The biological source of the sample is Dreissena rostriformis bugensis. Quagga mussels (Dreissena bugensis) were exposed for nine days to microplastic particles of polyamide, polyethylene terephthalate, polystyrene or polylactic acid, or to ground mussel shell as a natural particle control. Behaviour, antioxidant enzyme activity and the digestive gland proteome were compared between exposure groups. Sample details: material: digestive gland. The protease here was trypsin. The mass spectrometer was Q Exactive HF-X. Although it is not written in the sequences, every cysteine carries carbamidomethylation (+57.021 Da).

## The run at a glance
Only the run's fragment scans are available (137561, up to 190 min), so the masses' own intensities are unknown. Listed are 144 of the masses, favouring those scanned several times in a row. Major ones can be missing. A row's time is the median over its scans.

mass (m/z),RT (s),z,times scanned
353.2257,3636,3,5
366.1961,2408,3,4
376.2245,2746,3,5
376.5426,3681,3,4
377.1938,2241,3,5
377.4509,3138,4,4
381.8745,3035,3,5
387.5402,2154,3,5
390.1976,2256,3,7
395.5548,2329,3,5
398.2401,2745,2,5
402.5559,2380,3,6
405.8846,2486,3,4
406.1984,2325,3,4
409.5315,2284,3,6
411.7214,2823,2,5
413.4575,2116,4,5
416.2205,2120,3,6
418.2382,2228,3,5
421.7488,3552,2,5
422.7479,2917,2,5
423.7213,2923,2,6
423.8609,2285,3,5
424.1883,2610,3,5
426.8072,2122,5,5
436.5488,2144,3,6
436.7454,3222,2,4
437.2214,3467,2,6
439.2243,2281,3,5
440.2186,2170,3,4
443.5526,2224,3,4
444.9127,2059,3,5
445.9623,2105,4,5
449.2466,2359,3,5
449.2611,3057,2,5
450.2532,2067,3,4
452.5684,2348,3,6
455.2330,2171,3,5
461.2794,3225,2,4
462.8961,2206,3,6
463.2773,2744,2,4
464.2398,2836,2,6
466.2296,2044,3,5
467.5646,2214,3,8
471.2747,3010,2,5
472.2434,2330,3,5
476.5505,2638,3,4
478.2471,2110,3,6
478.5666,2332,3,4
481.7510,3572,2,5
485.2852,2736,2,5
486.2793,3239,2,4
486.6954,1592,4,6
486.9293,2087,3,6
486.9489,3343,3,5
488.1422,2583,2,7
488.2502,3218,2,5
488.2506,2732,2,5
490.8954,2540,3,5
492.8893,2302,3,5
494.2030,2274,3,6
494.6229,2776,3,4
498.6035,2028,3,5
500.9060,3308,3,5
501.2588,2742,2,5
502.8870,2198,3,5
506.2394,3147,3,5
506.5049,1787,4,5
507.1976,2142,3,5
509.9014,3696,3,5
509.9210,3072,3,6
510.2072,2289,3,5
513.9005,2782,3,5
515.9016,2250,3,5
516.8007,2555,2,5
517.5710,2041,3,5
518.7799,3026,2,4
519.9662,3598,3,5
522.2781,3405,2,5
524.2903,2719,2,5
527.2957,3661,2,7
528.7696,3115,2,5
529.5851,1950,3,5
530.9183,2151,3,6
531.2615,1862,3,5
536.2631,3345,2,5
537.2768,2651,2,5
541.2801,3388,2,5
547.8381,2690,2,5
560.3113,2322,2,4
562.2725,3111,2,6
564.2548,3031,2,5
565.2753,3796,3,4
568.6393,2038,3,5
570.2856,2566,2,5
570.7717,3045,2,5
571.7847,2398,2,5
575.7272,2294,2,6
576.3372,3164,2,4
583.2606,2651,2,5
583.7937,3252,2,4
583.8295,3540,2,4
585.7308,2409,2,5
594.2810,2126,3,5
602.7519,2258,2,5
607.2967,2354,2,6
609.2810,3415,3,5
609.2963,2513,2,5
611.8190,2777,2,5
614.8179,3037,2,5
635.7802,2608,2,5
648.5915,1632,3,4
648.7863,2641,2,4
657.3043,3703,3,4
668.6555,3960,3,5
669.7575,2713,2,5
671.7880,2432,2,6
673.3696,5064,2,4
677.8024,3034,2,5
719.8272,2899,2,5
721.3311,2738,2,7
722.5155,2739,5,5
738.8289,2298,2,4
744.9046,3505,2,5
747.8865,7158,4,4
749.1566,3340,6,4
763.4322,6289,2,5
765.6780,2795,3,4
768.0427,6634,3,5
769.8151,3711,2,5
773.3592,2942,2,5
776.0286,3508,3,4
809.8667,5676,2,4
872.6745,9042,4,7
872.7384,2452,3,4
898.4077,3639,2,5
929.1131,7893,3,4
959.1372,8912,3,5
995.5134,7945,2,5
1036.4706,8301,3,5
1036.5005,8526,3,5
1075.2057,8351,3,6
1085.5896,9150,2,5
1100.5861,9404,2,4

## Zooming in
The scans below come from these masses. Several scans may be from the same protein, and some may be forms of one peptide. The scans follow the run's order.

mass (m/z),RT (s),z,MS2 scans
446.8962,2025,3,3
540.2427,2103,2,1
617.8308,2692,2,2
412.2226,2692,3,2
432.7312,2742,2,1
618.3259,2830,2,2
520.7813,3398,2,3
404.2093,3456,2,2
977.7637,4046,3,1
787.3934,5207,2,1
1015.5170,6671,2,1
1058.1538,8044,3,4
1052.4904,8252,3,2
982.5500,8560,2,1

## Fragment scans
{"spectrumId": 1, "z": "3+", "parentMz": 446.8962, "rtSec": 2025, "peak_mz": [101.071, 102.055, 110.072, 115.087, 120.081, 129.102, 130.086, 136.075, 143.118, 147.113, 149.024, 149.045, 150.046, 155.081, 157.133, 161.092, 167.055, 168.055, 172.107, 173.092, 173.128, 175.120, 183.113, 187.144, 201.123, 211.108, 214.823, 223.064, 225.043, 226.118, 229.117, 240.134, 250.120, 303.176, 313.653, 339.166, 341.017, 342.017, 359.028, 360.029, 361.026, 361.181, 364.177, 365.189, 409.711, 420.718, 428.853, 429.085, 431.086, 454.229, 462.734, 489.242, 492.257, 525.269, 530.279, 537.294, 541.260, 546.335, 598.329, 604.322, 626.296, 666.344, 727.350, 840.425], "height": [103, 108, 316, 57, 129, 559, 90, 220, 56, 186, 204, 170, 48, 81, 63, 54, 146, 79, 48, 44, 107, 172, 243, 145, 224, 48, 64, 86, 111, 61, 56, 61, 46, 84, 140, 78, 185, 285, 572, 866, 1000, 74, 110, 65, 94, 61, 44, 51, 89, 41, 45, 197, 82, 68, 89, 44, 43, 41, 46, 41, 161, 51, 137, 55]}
Call: LDLHM[Oxidation]LTHQSK (0.35)
Protein: C2H2-type domain-containing protein (DPMN_048112, A0A9D4DB00, Dreissena polymorpha), if the peptide is right
Identified fragments: 101.071 -> immonium Q, 110.072 -> immonium H, 129.102 -> y1-H2O+, 130.086 -> y1-NH3+, 147.113 -> y1+, 173.092 -> y3-NH3++, 201.123 -> a2+, 211.108 -> b2-H2O+, 229.117 -> b2+, 240.134 -> b4++, 313.653 -> b5++, 420.718 -> b7++, 489.242 -> b8++, 626.296 -> b5+, 840.425 -> b7+

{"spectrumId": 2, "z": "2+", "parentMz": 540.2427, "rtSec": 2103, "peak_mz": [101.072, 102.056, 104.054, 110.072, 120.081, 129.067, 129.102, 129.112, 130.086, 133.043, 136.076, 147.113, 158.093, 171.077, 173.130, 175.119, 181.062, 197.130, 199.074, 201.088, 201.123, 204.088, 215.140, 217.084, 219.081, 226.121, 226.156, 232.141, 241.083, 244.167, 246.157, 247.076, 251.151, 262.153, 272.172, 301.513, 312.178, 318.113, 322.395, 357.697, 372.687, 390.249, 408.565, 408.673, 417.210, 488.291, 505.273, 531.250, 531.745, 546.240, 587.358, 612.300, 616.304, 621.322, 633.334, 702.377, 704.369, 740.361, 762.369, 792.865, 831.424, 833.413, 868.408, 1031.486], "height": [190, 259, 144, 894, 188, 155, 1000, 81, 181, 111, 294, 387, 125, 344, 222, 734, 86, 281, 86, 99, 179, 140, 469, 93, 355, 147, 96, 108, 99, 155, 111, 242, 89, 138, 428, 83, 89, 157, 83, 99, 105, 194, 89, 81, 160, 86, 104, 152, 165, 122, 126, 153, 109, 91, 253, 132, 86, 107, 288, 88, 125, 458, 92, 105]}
Call: no confident match

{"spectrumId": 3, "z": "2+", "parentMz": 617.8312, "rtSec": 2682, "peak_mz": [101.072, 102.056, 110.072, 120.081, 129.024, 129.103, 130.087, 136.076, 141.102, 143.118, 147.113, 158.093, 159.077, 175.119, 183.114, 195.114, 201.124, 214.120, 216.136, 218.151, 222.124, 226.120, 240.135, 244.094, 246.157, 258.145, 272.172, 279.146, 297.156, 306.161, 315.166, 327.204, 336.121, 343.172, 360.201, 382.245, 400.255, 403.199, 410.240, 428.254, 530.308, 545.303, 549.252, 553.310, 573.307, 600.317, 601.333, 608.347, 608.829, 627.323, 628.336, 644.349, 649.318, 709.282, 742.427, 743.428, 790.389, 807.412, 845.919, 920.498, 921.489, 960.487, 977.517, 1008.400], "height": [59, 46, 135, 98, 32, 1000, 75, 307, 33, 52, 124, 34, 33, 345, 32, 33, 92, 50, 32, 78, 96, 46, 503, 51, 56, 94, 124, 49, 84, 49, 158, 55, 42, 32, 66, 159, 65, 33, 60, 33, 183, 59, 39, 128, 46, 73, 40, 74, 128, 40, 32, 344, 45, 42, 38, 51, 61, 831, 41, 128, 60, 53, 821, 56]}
Call: EKGIYNGLNAR (0.99)
Protein: Jacalin-type lectin domain-containing protein (DPMN_031957, A0A9D4M326, Dreissena polymorpha)
Identified fragments: 102.056 -> a1+, 136.076 -> immonium Y, 158.093 -> y1-NH3+, 175.119 -> y1+, 240.135 -> b2-H2O+, 246.157 -> y2+, 258.145 -> b2+, 297.156 -> b3-H2O+, 315.166 -> b3+, 343.172 -> y3-NH3+, 360.201 -> y3+, 400.255 -> a4+, 410.240 -> b4-H2O+, 428.254 -> b4+, 530.308 -> y5+, 553.310 -> y10++, 573.307 -> b5-H2O+, 608.829 -> p-H2O++, 627.323 -> y6-NH3+, 644.349 -> y6+, 790.389 -> y7-NH3+, 807.412 -> y7+, 920.498 -> y8+, 960.487 -> y9-NH3+, 977.517 -> y9+

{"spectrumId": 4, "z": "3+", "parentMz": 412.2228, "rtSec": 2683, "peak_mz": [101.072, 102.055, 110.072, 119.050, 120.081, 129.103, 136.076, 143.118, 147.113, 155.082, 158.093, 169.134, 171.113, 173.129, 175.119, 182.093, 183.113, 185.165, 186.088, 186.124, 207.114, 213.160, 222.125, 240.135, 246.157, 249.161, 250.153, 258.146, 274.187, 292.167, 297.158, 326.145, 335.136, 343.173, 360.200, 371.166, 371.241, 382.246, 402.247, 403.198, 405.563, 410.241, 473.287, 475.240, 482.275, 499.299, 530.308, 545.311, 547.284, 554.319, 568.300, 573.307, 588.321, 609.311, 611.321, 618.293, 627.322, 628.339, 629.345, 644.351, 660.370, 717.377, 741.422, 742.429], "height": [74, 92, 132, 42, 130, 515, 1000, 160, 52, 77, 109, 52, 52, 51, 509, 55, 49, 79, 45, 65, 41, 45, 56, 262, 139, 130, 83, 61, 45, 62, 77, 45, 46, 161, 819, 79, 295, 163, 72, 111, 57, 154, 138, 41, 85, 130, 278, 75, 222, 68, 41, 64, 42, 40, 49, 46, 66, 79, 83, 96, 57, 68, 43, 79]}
Same neutral mass as scan 3, at another charge and at about the same time. Shared peaks include that scan's b2+, y1+, y2+, y3+, y5+ and y6+.
Call: EKGIYNGLNAR (0.99)
Protein: Jacalin-type lectin domain-containing protein (DPMN_031957, A0A9D4M326, Dreissena polymorpha)
Identified fragments: 102.055 -> a1+, 136.076 -> immonium Y, 143.118 -> internal-GI-CO, 158.093 -> y1-NH3+, 171.113 -> internal-GI, 175.119 -> y1+, 186.088 -> internal-NA, 186.124 -> internal-KG, 240.135 -> b2-H2O+, 246.157 -> y2+, 258.146 -> b2+, 297.158 -> b3-H2O+, 335.136 -> internal-YNG, 343.173 -> y3-NH3+, 360.200 -> y3+, 410.241 -> b4-H2O+, 473.287 -> y4+, 530.308 -> y5+, 573.307 -> b5-H2O+, 627.322 -> y6-NH3+, 644.351 -> y6+

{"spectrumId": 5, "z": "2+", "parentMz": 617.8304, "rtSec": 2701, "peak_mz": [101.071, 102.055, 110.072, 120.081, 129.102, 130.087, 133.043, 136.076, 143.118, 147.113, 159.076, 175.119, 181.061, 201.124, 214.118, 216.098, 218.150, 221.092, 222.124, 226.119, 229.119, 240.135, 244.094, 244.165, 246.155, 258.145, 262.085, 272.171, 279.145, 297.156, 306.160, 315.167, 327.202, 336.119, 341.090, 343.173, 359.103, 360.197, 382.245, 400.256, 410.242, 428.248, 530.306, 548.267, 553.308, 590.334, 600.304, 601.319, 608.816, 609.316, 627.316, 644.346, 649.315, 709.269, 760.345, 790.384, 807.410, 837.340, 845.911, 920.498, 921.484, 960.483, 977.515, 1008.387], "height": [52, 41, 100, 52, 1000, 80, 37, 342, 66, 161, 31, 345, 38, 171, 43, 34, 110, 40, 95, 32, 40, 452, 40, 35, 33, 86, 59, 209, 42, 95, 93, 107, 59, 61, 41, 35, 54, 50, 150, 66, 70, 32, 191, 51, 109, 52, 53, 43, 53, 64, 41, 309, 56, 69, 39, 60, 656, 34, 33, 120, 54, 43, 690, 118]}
Same neutral mass as scan 4, at another charge and at about the same time. The peaks in common include scan 4's b2+, y1+, y2+, y3+, y5+ and y6+.
Call: EKGIYNGLNAR (0.99)
Protein: Jacalin-type lectin domain-containing protein (DPMN_031957, A0A9D4M326, Dreissena polymorpha)
Identified fragments: 102.055 -> a1+, 136.076 -> immonium Y, 175.119 -> y1+, 240.135 -> b2-H2O+, 246.155 -> y2+, 258.145 -> b2+, 297.156 -> b3-H2O+, 315.167 -> b3+, 343.173 -> y3-NH3+, 360.197 -> y3+, 400.256 -> a4+, 410.242 -> b4-H2O+, 428.248 -> b4+, 530.306 -> y5+, 553.308 -> y10++, 608.816 -> p-H2O++, 609.316 -> p-NH3++, 627.316 -> y6-NH3+, 644.346 -> y6+, 790.384 -> y7-NH3+, 807.410 -> y7+, 920.498 -> y8+, 960.483 -> y9-NH3+, 977.515 -> y9+

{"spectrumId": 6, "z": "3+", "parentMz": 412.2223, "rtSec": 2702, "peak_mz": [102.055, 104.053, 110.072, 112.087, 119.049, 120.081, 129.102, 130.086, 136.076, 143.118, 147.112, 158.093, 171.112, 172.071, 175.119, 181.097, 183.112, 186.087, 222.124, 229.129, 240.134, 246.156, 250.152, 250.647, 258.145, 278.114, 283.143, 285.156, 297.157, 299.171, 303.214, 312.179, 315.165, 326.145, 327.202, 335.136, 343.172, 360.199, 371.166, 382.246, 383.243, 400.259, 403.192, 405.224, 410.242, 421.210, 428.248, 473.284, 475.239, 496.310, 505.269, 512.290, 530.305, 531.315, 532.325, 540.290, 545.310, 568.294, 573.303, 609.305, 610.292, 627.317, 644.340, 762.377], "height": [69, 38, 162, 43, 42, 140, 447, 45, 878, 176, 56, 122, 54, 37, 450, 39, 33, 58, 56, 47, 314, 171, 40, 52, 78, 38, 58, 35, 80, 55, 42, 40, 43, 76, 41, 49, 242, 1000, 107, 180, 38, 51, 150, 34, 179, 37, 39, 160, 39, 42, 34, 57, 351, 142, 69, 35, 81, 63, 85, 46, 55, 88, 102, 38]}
The same neutral mass as scan 5, at another charge and at about the same time. Shared peaks include that scan's b2+, b3+, b4+, y1+, y2+, y3+ and y5+.
Call: EKGIYNGLNAR (0.99)
Protein: Jacalin-type lectin domain-containing protein (DPMN_031957, A0A9D4M326, Dreissena polymorpha)
Identified fragments: 102.055 -> a1+, 112.087 -> immonium R-NH3, 136.076 -> immonium Y, 143.118 -> internal-GI-CO, 158.093 -> y1-NH3+, 171.112 -> internal-GI, 172.071 -> internal-NG, 175.119 -> y1+, 186.087 -> internal-NA, 229.129 -> y2-NH3+, 240.134 -> b2-H2O+, 246.156 -> y2+, 258.145 -> b2+, 278.114 -> internal-YN, 285.156 -> internal-NGL, 297.157 -> b3-H2O+, 299.171 -> internal-LNA, 315.165 -> b3+, 335.136 -> internal-YNG, 343.172 -> y3-NH3+, 360.199 -> y3+, 400.259 -> a4+, 410.242 -> b4-H2O+, 428.248 -> b4+, 473.284 -> y4+, 530.305 -> y5+, 573.303 -> b5-H2O+, 627.317 -> y6-NH3+, 762.377 -> b7+

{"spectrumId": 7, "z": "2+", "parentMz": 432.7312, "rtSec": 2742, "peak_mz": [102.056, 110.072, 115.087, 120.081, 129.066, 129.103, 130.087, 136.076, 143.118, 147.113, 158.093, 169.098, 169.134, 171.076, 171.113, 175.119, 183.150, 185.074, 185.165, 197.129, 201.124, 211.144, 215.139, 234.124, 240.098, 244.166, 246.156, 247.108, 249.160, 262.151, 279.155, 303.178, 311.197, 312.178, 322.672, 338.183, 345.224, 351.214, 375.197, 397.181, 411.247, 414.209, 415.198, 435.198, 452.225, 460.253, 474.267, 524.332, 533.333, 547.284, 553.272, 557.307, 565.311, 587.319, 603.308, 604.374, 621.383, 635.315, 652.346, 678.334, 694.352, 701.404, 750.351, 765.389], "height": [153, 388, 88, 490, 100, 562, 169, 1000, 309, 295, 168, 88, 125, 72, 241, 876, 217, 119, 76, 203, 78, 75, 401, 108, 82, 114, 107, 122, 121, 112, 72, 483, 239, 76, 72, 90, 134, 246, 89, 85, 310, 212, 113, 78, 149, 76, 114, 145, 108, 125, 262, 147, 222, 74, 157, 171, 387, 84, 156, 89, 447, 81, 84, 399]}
Call: VAEINYR (0.99)
Protein: UDENN domain-containing protein (DPMN_071914, A0A9D3Z8Q8, Dreissena polymorpha)
Identified fragments: 102.056 -> immonium E, 136.076 -> immonium Y, 143.118 -> a2+, 158.093 -> y1-NH3+, 171.113 -> b2+, 175.119 -> y1+, 338.183 -> y2+, 435.198 -> y3-NH3+, 452.225 -> y3+, 565.311 -> y4+, 694.352 -> y5+, 765.389 -> y6+

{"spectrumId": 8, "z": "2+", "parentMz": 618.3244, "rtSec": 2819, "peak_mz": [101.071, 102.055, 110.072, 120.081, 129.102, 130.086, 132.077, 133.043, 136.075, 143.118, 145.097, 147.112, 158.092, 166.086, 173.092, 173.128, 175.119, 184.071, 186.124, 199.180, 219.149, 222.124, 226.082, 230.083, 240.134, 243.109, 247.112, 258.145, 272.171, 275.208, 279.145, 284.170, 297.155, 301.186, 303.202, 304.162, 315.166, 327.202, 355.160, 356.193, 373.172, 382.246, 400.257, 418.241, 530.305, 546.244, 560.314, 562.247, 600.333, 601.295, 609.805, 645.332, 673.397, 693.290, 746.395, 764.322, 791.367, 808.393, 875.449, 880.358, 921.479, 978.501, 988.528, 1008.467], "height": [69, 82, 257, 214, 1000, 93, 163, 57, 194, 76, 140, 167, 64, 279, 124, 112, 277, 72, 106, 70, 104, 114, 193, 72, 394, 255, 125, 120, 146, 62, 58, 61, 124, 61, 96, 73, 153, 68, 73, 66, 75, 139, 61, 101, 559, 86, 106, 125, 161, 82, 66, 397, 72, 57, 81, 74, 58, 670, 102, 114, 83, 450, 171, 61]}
Compared with scan 3, the neutral mass is about 0.99 Da heavier. Recurring here: that scan's b2+, b3+, y1+ and y5+. Shifted by that mass: that scan's y6+ to 645.332, y7+ to 808.393, y8+ to 921.479, y9+ to 978.501.
Call: EKGIYN[Deamidated]GLNAR (0.99)
Protein: Jacalin-type lectin domain-containing protein (DPMN_031957, A0A9D4M326, Dreissena polymorpha)
Identified fragments: 102.055 -> a1+, 136.075 -> immonium Y, 158.092 -> y1-NH3+, 175.119 -> y1+, 240.134 -> b2-H2O+, 258.145 -> b2+, 297.155 -> b3-H2O+, 315.166 -> b3+, 356.193 -> internal-GLNA, 530.305 -> y5+, 609.805 -> p-NH3++, 645.332 -> y6+, 791.367 -> y7-NH3+, 808.393 -> y7+, 921.479 -> y8+, 978.501 -> y9+

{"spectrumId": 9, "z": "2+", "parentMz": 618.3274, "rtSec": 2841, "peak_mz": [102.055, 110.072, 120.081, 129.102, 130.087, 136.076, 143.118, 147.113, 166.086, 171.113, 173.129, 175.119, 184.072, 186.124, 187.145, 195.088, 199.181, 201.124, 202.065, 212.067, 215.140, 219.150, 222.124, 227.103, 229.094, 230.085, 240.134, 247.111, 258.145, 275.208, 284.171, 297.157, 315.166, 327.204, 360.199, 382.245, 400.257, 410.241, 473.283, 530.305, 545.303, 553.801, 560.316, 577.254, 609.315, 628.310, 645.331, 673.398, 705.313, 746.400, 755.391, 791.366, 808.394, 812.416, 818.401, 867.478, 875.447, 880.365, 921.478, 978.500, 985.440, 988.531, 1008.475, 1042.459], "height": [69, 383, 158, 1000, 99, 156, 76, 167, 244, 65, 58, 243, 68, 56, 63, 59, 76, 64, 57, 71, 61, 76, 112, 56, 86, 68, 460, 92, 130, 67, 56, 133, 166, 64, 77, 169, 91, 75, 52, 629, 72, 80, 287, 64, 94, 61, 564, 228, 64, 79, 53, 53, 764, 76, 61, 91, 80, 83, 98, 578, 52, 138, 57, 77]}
The same precursor as scan 8 and at about the same time. Shared peaks include scan 8's b2+, b3+, y1+, y5+, y6+, y7+, y8+ and y9+.
Call: EKGIYN[Deamidated]GLNAR (0.90)
Protein: Jacalin-type lectin domain-containing protein (DPMN_031957, A0A9D4M326, Dreissena polymorpha)
Identified fragments: 102.055 -> a1+, 136.076 -> immonium Y, 143.118 -> internal-GI-CO, 171.113 -> internal-GI, 175.119 -> y1+, 186.124 -> internal-KG, 240.134 -> b2-H2O+, 258.145 -> b2+, 297.157 -> b3-H2O+, 315.166 -> b3+, 360.199 -> y3+, 410.241 -> b4-H2O+, 473.283 -> y4+, 530.305 -> y5+, 553.801 -> y10++, 609.315 -> p-H2O++, 628.310 -> y6-NH3+, 645.331 -> y6+, 791.366 -> y7-NH3+, 808.394 -> y7+, 921.478 -> y8+, 978.500 -> y9+

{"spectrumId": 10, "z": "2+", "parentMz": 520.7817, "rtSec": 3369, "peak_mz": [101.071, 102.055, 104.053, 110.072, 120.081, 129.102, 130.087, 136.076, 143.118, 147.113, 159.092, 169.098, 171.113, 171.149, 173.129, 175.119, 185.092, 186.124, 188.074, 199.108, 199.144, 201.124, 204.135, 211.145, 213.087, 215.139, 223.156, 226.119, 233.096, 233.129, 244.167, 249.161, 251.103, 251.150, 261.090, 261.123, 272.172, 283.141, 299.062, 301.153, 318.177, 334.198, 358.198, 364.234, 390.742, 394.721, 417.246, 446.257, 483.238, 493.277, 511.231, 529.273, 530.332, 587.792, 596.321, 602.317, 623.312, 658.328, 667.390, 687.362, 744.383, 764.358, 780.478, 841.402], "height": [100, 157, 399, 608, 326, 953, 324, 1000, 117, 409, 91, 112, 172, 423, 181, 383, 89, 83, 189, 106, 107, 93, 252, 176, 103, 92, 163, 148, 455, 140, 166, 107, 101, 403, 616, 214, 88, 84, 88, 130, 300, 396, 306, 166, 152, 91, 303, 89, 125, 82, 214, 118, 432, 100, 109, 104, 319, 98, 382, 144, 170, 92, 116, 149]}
Call: MELHLVNGK (0.99)
Protein: Jacalin-type lectin domain-containing protein (DPMN_031957, A0A9D4M326, Dreissena polymorpha)
Identified fragments: 102.055 -> immonium E, 104.053 -> immonium M, 110.072 -> immonium H, 129.102 -> y1-H2O+, 130.087 -> y1-NH3+, 147.113 -> y1+, 186.124 -> y2-H2O+, 204.135 -> y2+, 233.096 -> a2+, 261.090 -> b2+, 301.153 -> y3-NH3+, 318.177 -> y3+, 334.198 -> y6++, 364.234 -> internal-LHL, 390.742 -> y7++, 417.246 -> y4+, 446.257 -> y8-H2O++, 483.238 -> a4+, 493.277 -> internal-ELHL, 511.231 -> b4+, 530.332 -> y5+, 667.390 -> y6+, 780.478 -> y7+

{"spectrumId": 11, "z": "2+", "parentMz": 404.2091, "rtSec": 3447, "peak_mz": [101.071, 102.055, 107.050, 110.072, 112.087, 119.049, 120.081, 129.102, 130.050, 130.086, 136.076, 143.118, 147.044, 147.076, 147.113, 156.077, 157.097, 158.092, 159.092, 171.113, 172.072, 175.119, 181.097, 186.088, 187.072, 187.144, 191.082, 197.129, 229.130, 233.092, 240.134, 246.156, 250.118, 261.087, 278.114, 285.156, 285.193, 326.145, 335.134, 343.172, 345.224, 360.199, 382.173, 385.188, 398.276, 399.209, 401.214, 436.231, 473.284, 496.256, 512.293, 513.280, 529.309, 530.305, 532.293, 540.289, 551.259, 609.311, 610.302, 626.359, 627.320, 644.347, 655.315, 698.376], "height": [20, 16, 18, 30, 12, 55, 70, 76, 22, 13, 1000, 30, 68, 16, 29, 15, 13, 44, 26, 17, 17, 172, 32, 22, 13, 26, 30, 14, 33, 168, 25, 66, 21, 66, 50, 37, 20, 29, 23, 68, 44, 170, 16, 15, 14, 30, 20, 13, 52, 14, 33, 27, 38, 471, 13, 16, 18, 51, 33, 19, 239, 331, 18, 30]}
Compared with scan 6, the neutral mass is about 427.24 Da lighter. The peaks in common include scan 6's y1+, y2+, y3+, y4+ and y5+. Shifted by that mass: that scan's b7+ to 335.134 (b3+ here).
Call: YNGLNAR (0.99)
Protein: Jacalin-type lectin domain-containing protein (DPMN_031957, A0A9D4M326, Dreissena polymorpha)
Identified fragments: 112.087 -> immonium R-NH3, 136.076 -> immonium Y, 143.118 -> internal-GL-CO, 158.092 -> y1-NH3+, 171.113 -> internal-GL, 172.072 -> internal-NG, 175.119 -> y1+, 186.088 -> internal-NA, 229.130 -> y2-NH3+, 246.156 -> y2+, 250.118 -> a2+, 261.087 -> b2-NH3+, 278.114 -> b2+, 285.156 -> internal-NGL, 335.134 -> b3+, 343.172 -> y3-NH3+, 360.199 -> y3+, 473.284 -> y4+, 513.280 -> y5-NH3+, 530.305 -> y5+, 627.320 -> y6-NH3+, 644.347 -> y6+

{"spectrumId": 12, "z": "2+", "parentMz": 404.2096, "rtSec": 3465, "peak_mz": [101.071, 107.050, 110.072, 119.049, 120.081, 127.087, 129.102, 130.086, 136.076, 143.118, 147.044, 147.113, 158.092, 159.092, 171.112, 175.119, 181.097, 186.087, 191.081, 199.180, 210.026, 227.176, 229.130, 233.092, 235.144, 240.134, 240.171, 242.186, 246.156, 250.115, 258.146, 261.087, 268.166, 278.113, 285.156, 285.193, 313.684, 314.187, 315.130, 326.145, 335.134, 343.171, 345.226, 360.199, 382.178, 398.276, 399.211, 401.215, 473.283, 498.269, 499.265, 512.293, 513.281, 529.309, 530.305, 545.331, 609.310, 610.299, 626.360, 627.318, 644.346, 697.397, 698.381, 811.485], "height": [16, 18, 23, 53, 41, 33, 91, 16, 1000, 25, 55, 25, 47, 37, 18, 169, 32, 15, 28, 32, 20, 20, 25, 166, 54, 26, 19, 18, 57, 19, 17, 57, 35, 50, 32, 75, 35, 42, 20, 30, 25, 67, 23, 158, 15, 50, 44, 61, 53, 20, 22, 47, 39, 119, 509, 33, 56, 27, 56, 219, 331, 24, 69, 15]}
The same precursor as scan 11 and at about the same time. The peaks in common include scan 11's b2+, b3+, y1+, y2+, y3+, y4+, y5+ and y6+.
Call: YNGLNAR (0.99)
Protein: Jacalin-type lectin domain-containing protein (DPMN_031957, A0A9D4M326, Dreissena polymorpha)
Identified fragments: 136.076 -> immonium Y, 143.118 -> internal-GL-CO, 158.092 -> y1-NH3+, 171.112 -> internal-GL, 175.119 -> y1+, 186.087 -> internal-NA, 229.130 -> y2-NH3+, 246.156 -> y2+, 250.115 -> a2+, 261.087 -> b2-NH3+, 278.113 -> b2+, 285.156 -> internal-NGL, 335.134 -> b3+, 343.171 -> y3-NH3+, 360.199 -> y3+, 473.283 -> y4+, 513.281 -> y5-NH3+, 530.305 -> y5+, 627.318 -> y6-NH3+, 644.346 -> y6+

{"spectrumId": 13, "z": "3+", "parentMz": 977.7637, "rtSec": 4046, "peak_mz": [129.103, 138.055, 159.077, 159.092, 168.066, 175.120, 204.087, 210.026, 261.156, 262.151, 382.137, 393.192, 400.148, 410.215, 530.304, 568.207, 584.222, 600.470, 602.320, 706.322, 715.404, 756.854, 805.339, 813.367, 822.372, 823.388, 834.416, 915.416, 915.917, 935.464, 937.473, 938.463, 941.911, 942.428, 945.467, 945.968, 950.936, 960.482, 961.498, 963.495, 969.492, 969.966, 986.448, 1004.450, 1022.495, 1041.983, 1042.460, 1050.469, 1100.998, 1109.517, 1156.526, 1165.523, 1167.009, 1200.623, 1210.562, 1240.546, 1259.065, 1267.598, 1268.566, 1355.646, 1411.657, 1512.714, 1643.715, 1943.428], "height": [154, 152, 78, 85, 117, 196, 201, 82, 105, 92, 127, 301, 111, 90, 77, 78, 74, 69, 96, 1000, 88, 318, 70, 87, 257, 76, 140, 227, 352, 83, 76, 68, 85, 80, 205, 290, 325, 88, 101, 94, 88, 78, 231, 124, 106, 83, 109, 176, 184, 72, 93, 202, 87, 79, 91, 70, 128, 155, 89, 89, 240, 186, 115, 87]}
Call: GTSGNGQETQAAWMTGSGTSSTKPTDMSR (0.99)
Protein: Uncharacterized protein (DPMN_051095, A0A9D4HNP4, Dreissena polymorpha)
Identified fragments: 159.077 -> b2+, 159.092 -> immonium W, 175.120 -> y1+, 262.151 -> y2+, 393.192 -> y3+, 400.148 -> b5-NH3+, 706.322 -> y6+, 756.854 -> y15++, 813.367 -> y16-H2O++, 822.372 -> y16++, 834.416 -> y7+, 915.416 -> y17++, 915.917 -> y17++ 13C, 935.464 -> y8+, 941.911 -> y18-H2O++, 942.428 -> y18-NH3++, 950.936 -> y18++, 986.448 -> y19++, 1022.495 -> y9+, 1041.983 -> y20-NH3++, 1050.469 -> y20++, 1100.998 -> y21++, 1109.517 -> y10+, 1156.526 -> y22-H2O++, 1165.523 -> y22++, 1210.562 -> y11+, 1267.598 -> y12+, 1411.657 -> y14+, 1512.714 -> y15+, 1643.715 -> y16+

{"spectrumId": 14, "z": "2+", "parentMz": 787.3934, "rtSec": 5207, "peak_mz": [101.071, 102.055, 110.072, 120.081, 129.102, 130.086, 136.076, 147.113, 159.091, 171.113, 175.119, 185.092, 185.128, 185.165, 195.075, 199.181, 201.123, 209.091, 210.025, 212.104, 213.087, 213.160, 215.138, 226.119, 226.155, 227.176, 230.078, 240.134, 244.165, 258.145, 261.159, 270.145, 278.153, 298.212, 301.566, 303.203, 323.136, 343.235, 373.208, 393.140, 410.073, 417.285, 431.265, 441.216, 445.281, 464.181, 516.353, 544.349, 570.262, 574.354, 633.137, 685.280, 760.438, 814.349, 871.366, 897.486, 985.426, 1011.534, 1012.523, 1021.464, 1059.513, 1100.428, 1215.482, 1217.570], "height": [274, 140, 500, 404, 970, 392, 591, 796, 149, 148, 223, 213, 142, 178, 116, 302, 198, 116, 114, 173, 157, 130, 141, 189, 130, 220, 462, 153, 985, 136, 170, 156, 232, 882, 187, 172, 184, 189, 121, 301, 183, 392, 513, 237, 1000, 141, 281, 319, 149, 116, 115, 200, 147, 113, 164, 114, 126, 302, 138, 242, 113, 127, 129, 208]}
Call: DNYAVNHWASLGVK (0.99)
Protein: Uncharacterized protein (DPMN_051095, A0A9D4HNP4, Dreissena polymorpha)
Identified fragments: 110.072 -> immonium H, 129.102 -> y1-H2O+, 130.086 -> y1-NH3+, 136.076 -> immonium Y, 147.113 -> y1+, 159.091 -> immonium W, 230.078 -> b2+, 240.134 -> internal-SLG-H2O, 258.145 -> internal-SLG, 303.203 -> y3+, 393.140 -> b3+, 464.181 -> b4+, 574.354 -> y6+, 760.438 -> y7+, 814.349 -> b7+, 897.486 -> y8+, 1011.534 -> y9+

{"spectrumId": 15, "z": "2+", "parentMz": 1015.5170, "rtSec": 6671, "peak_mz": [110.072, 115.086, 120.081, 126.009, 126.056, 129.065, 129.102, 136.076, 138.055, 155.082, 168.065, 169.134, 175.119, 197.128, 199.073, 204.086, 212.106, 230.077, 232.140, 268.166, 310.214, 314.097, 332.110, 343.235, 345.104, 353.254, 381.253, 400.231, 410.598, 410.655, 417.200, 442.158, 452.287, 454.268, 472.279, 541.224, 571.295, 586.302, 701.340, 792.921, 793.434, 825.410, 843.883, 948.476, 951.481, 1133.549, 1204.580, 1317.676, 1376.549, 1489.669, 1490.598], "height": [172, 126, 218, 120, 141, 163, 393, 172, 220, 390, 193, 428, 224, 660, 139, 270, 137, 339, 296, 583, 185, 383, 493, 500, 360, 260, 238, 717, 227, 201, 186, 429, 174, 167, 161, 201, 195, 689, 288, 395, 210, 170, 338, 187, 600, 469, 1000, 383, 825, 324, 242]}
Call: ESDLPGLIAGQSNFQEPVK picked at isotope +1 (0.90)
Protein: Uncharacterized protein (DPMN_051150, A0A9D4CJF2, Dreissena polymorpha)
Identified fragments: 120.081 -> immonium F, 129.102 -> y1-H2O+, 199.073 -> b2-H2O+, 268.166 -> internal-LPG, 314.097 -> b3-H2O+, 332.110 -> b3+, 343.235 -> y3+, 452.287 -> internal-PGLIA, 454.268 -> y4-H2O+, 472.279 -> y4+, 792.921 -> y15++, 948.476 -> y8+, 1133.549 -> y10+, 1204.580 -> y11+, 1317.676 -> y12+

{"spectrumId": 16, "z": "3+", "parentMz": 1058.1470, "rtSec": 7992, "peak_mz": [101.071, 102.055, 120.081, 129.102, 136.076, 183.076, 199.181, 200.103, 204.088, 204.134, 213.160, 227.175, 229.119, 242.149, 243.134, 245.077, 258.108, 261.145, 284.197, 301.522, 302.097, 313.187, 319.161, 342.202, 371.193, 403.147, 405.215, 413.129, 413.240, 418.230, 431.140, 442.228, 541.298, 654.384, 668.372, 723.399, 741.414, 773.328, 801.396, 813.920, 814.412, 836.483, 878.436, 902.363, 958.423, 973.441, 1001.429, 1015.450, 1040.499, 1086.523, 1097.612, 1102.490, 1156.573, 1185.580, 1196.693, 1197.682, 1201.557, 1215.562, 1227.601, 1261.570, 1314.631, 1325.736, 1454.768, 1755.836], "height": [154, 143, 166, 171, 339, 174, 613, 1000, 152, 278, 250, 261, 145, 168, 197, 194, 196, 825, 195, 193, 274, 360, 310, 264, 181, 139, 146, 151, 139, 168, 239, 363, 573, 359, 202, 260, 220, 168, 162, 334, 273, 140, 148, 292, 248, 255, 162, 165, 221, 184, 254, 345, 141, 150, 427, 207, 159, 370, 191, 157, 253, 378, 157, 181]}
Call: ILGEATM[Oxidation]YADNIDTEYEADMELHLVN[Deamidated]GK (0.90)
Protein: Jacalin-type lectin domain-containing protein (DPMN_031957, A0A9D4M326, Dreissena polymorpha)
Identified fragments: 102.055 -> immonium E, 129.102 -> y1-H2O+, 136.076 -> immonium Y, 199.181 -> a2+, 204.134 -> y2+, 227.175 -> b2+, 284.197 -> b3+, 319.161 -> y3+, 413.240 -> b4+, 418.230 -> y4+, 668.372 -> y6+, 1156.573 -> y10+, 1227.601 -> y11+

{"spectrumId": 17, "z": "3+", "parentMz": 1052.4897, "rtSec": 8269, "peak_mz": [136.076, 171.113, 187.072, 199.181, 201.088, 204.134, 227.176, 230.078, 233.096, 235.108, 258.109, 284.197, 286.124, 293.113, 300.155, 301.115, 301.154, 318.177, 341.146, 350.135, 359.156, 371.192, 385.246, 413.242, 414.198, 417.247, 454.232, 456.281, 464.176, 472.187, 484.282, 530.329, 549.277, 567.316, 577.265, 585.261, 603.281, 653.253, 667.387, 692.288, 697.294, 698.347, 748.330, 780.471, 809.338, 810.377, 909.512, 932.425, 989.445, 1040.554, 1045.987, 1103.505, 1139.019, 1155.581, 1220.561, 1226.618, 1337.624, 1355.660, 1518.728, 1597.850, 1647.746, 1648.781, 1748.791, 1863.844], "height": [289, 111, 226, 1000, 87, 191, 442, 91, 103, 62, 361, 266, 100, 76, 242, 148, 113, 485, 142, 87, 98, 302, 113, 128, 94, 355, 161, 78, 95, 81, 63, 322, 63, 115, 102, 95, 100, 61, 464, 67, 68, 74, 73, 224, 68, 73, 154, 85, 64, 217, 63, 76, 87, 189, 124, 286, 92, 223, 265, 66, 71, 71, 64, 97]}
Relative to scan 10, the neutral mass is about 2114.90 Da heavier. The peaks in common include that scan's y2+, y3+, y4+, y5+, y6+ and y7+.
Call: ILGEATMYADNIDTEYEADMELHLVNGK (0.99)
Protein: Jacalin-type lectin domain-containing protein (DPMN_031957, A0A9D4M326, Dreissena polymorpha)
Identified fragments: 136.076 -> immonium Y, 171.113 -> internal-LG, 187.072 -> internal-GE, 199.181 -> a2+, 201.088 -> internal-EA, 204.134 -> y2+, 227.176 -> b2+, 230.078 -> internal-DN, 233.096 -> internal-TM, 235.108 -> internal-YA, 258.109 -> internal-GEA, 284.197 -> b3+, 293.113 -> internal-EY, 300.155 -> internal-LGE, 301.115 -> internal-ADN, 301.154 -> y3-NH3+, 318.177 -> y3+, 350.135 -> internal-YAD, 359.156 -> internal-GEAT, 371.192 -> internal-LGEA, 385.246 -> a4+, 413.242 -> b4+, 414.198 -> internal-ADNI, 417.247 -> y4+, 464.176 -> internal-YADN, 530.329 -> y5+, 567.316 -> b6-H2O+, 667.387 -> y6+, 698.347 -> b7-H2O+, 780.471 -> y7+, 909.512 -> y8+, 932.425 -> y16++, 1040.554 -> y9+, 1045.987 -> y18++, 1103.505 -> y19++, 1139.019 -> y20++, 1155.581 -> y10+, 1220.561 -> y21++, 1226.618 -> y11+, 1355.660 -> y12+, 1518.728 -> y13+, 1863.844 -> y16+

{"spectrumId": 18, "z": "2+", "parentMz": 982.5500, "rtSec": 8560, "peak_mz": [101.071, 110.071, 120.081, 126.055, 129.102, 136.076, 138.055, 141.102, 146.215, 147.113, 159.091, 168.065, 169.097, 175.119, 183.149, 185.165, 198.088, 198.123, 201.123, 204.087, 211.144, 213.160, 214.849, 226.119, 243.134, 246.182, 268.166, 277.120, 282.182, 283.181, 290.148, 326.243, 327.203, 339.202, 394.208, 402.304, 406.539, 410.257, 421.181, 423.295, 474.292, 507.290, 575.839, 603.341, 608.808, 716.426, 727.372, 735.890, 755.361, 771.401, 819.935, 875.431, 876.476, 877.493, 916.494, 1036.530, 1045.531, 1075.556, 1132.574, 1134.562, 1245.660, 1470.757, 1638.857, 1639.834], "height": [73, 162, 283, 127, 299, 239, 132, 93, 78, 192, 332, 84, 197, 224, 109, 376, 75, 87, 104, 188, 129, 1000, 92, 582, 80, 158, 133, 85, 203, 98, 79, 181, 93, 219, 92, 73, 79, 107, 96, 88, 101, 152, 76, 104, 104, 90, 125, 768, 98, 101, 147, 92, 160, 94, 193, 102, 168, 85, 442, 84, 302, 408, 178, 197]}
Call: LVLPAPQISEAELEEVVK (0.99)
Protein: Uncharacterized protein (DPMN_051150, A0A9D4CJF2, Dreissena polymorpha)
Identified fragments: 101.071 -> immonium Q, 129.102 -> y1-H2O+, 141.102 -> internal-PA-CO, 147.113 -> y1+, 169.097 -> internal-PA, 183.149 -> internal-LP-CO, 185.165 -> a2+, 198.123 -> internal-PQ-CO, 201.123 -> internal-IS, 211.144 -> internal-LP, 213.160 -> b2+, 226.119 -> internal-PQ, 243.134 -> internal-EL, 246.182 -> y2+, 282.182 -> internal-LPA, 326.243 -> b3+, 339.202 -> internal-PQI, 394.208 -> internal-PAPQ, 423.295 -> b4+, 474.292 -> y4+, 507.290 -> internal-PAPQI, 603.341 -> y5+, 716.426 -> y6+, 727.372 -> y13-NH3++, 735.890 -> y13++, 771.401 -> y14++, 819.935 -> y15++, 876.476 -> y16++, 916.494 -> y8+, 1045.531 -> y9+, 1132.574 -> y10+, 1245.660 -> y11+, 1470.757 -> y13+, 1638.857 -> y15+

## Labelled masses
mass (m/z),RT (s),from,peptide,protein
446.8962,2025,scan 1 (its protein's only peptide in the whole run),LDLHM[Oxidation]LTHQSK (only a guess),"C2H2-type domain-containing protein (A0A9D4DB00), if the peptide is right (rests on one peptide)"
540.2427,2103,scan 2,unknown,-
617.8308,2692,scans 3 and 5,EKGIYNGLNAR,Jacalin-type lectin domain-containing protein (A0A9D4M326)
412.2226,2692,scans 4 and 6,EKGIYNGLNAR,Jacalin-type lectin domain-containing protein (A0A9D4M326)
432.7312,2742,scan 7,VAEINYR,UDENN domain-containing protein (A0A9D3Z8Q8)
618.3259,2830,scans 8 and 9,EKGIYN[Deamidated]GLNAR,Jacalin-type lectin domain-containing protein (A0A9D4M326)
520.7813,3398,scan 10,MELHLVNGK,Jacalin-type lectin domain-containing protein (A0A9D4M326)
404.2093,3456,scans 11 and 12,YNGLNAR,Jacalin-type lectin domain-containing protein (A0A9D4M326)
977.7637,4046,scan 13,GTSGNGQETQAAWMTGSGTSSTKPTDMSR,Uncharacterized protein (A0A9D4HNP4)
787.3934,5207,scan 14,DNYAVNHWASLGVK,Uncharacterized protein (A0A9D4HNP4)
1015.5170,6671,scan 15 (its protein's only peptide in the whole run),ESDLPGLIAGQSNFQEPVK picked at isotope +1,Uncharacterized protein (A0A9D4CJF2) (rests on one peptide)
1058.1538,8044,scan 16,ILGEATM[Oxidation]YADNIDTEYEADMELHLVN[Deamidated]GK,Jacalin-type lectin domain-containing protein (A0A9D4M326)
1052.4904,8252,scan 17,ILGEATMYADNIDTEYEADMELHLVNGK,Jacalin-type lectin domain-containing protein (A0A9D4M326)
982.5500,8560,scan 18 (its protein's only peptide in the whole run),LVLPAPQISEAELEEVVK,Uncharacterized protein (A0A9D4CJF2) (rests on one peptide)

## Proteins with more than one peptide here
- Scans 3, 4, 5, 6, 8, 9, 10, 11, 12, 16 and 17: 4 peptides of Jacalin-type lectin domain-containing protein (DPMN_031957, A0A9D4M326, Dreissena polymorpha). These scans cover residues 278-305 and 311-321 of its 336 residues.
- Scans 13 and 14: 2 peptides of Uncharacterized protein (DPMN_051095, A0A9D4HNP4, Dreissena polymorpha). These scans cover residues 50-78 and 86-99 of its 230 residues.
- Scans 15 and 18: 2 peptides of Uncharacterized protein (DPMN_051150, A0A9D4CJF2, Dreissena polymorpha). These scans cover residues 269-287 and 292-309 of its 804 residues.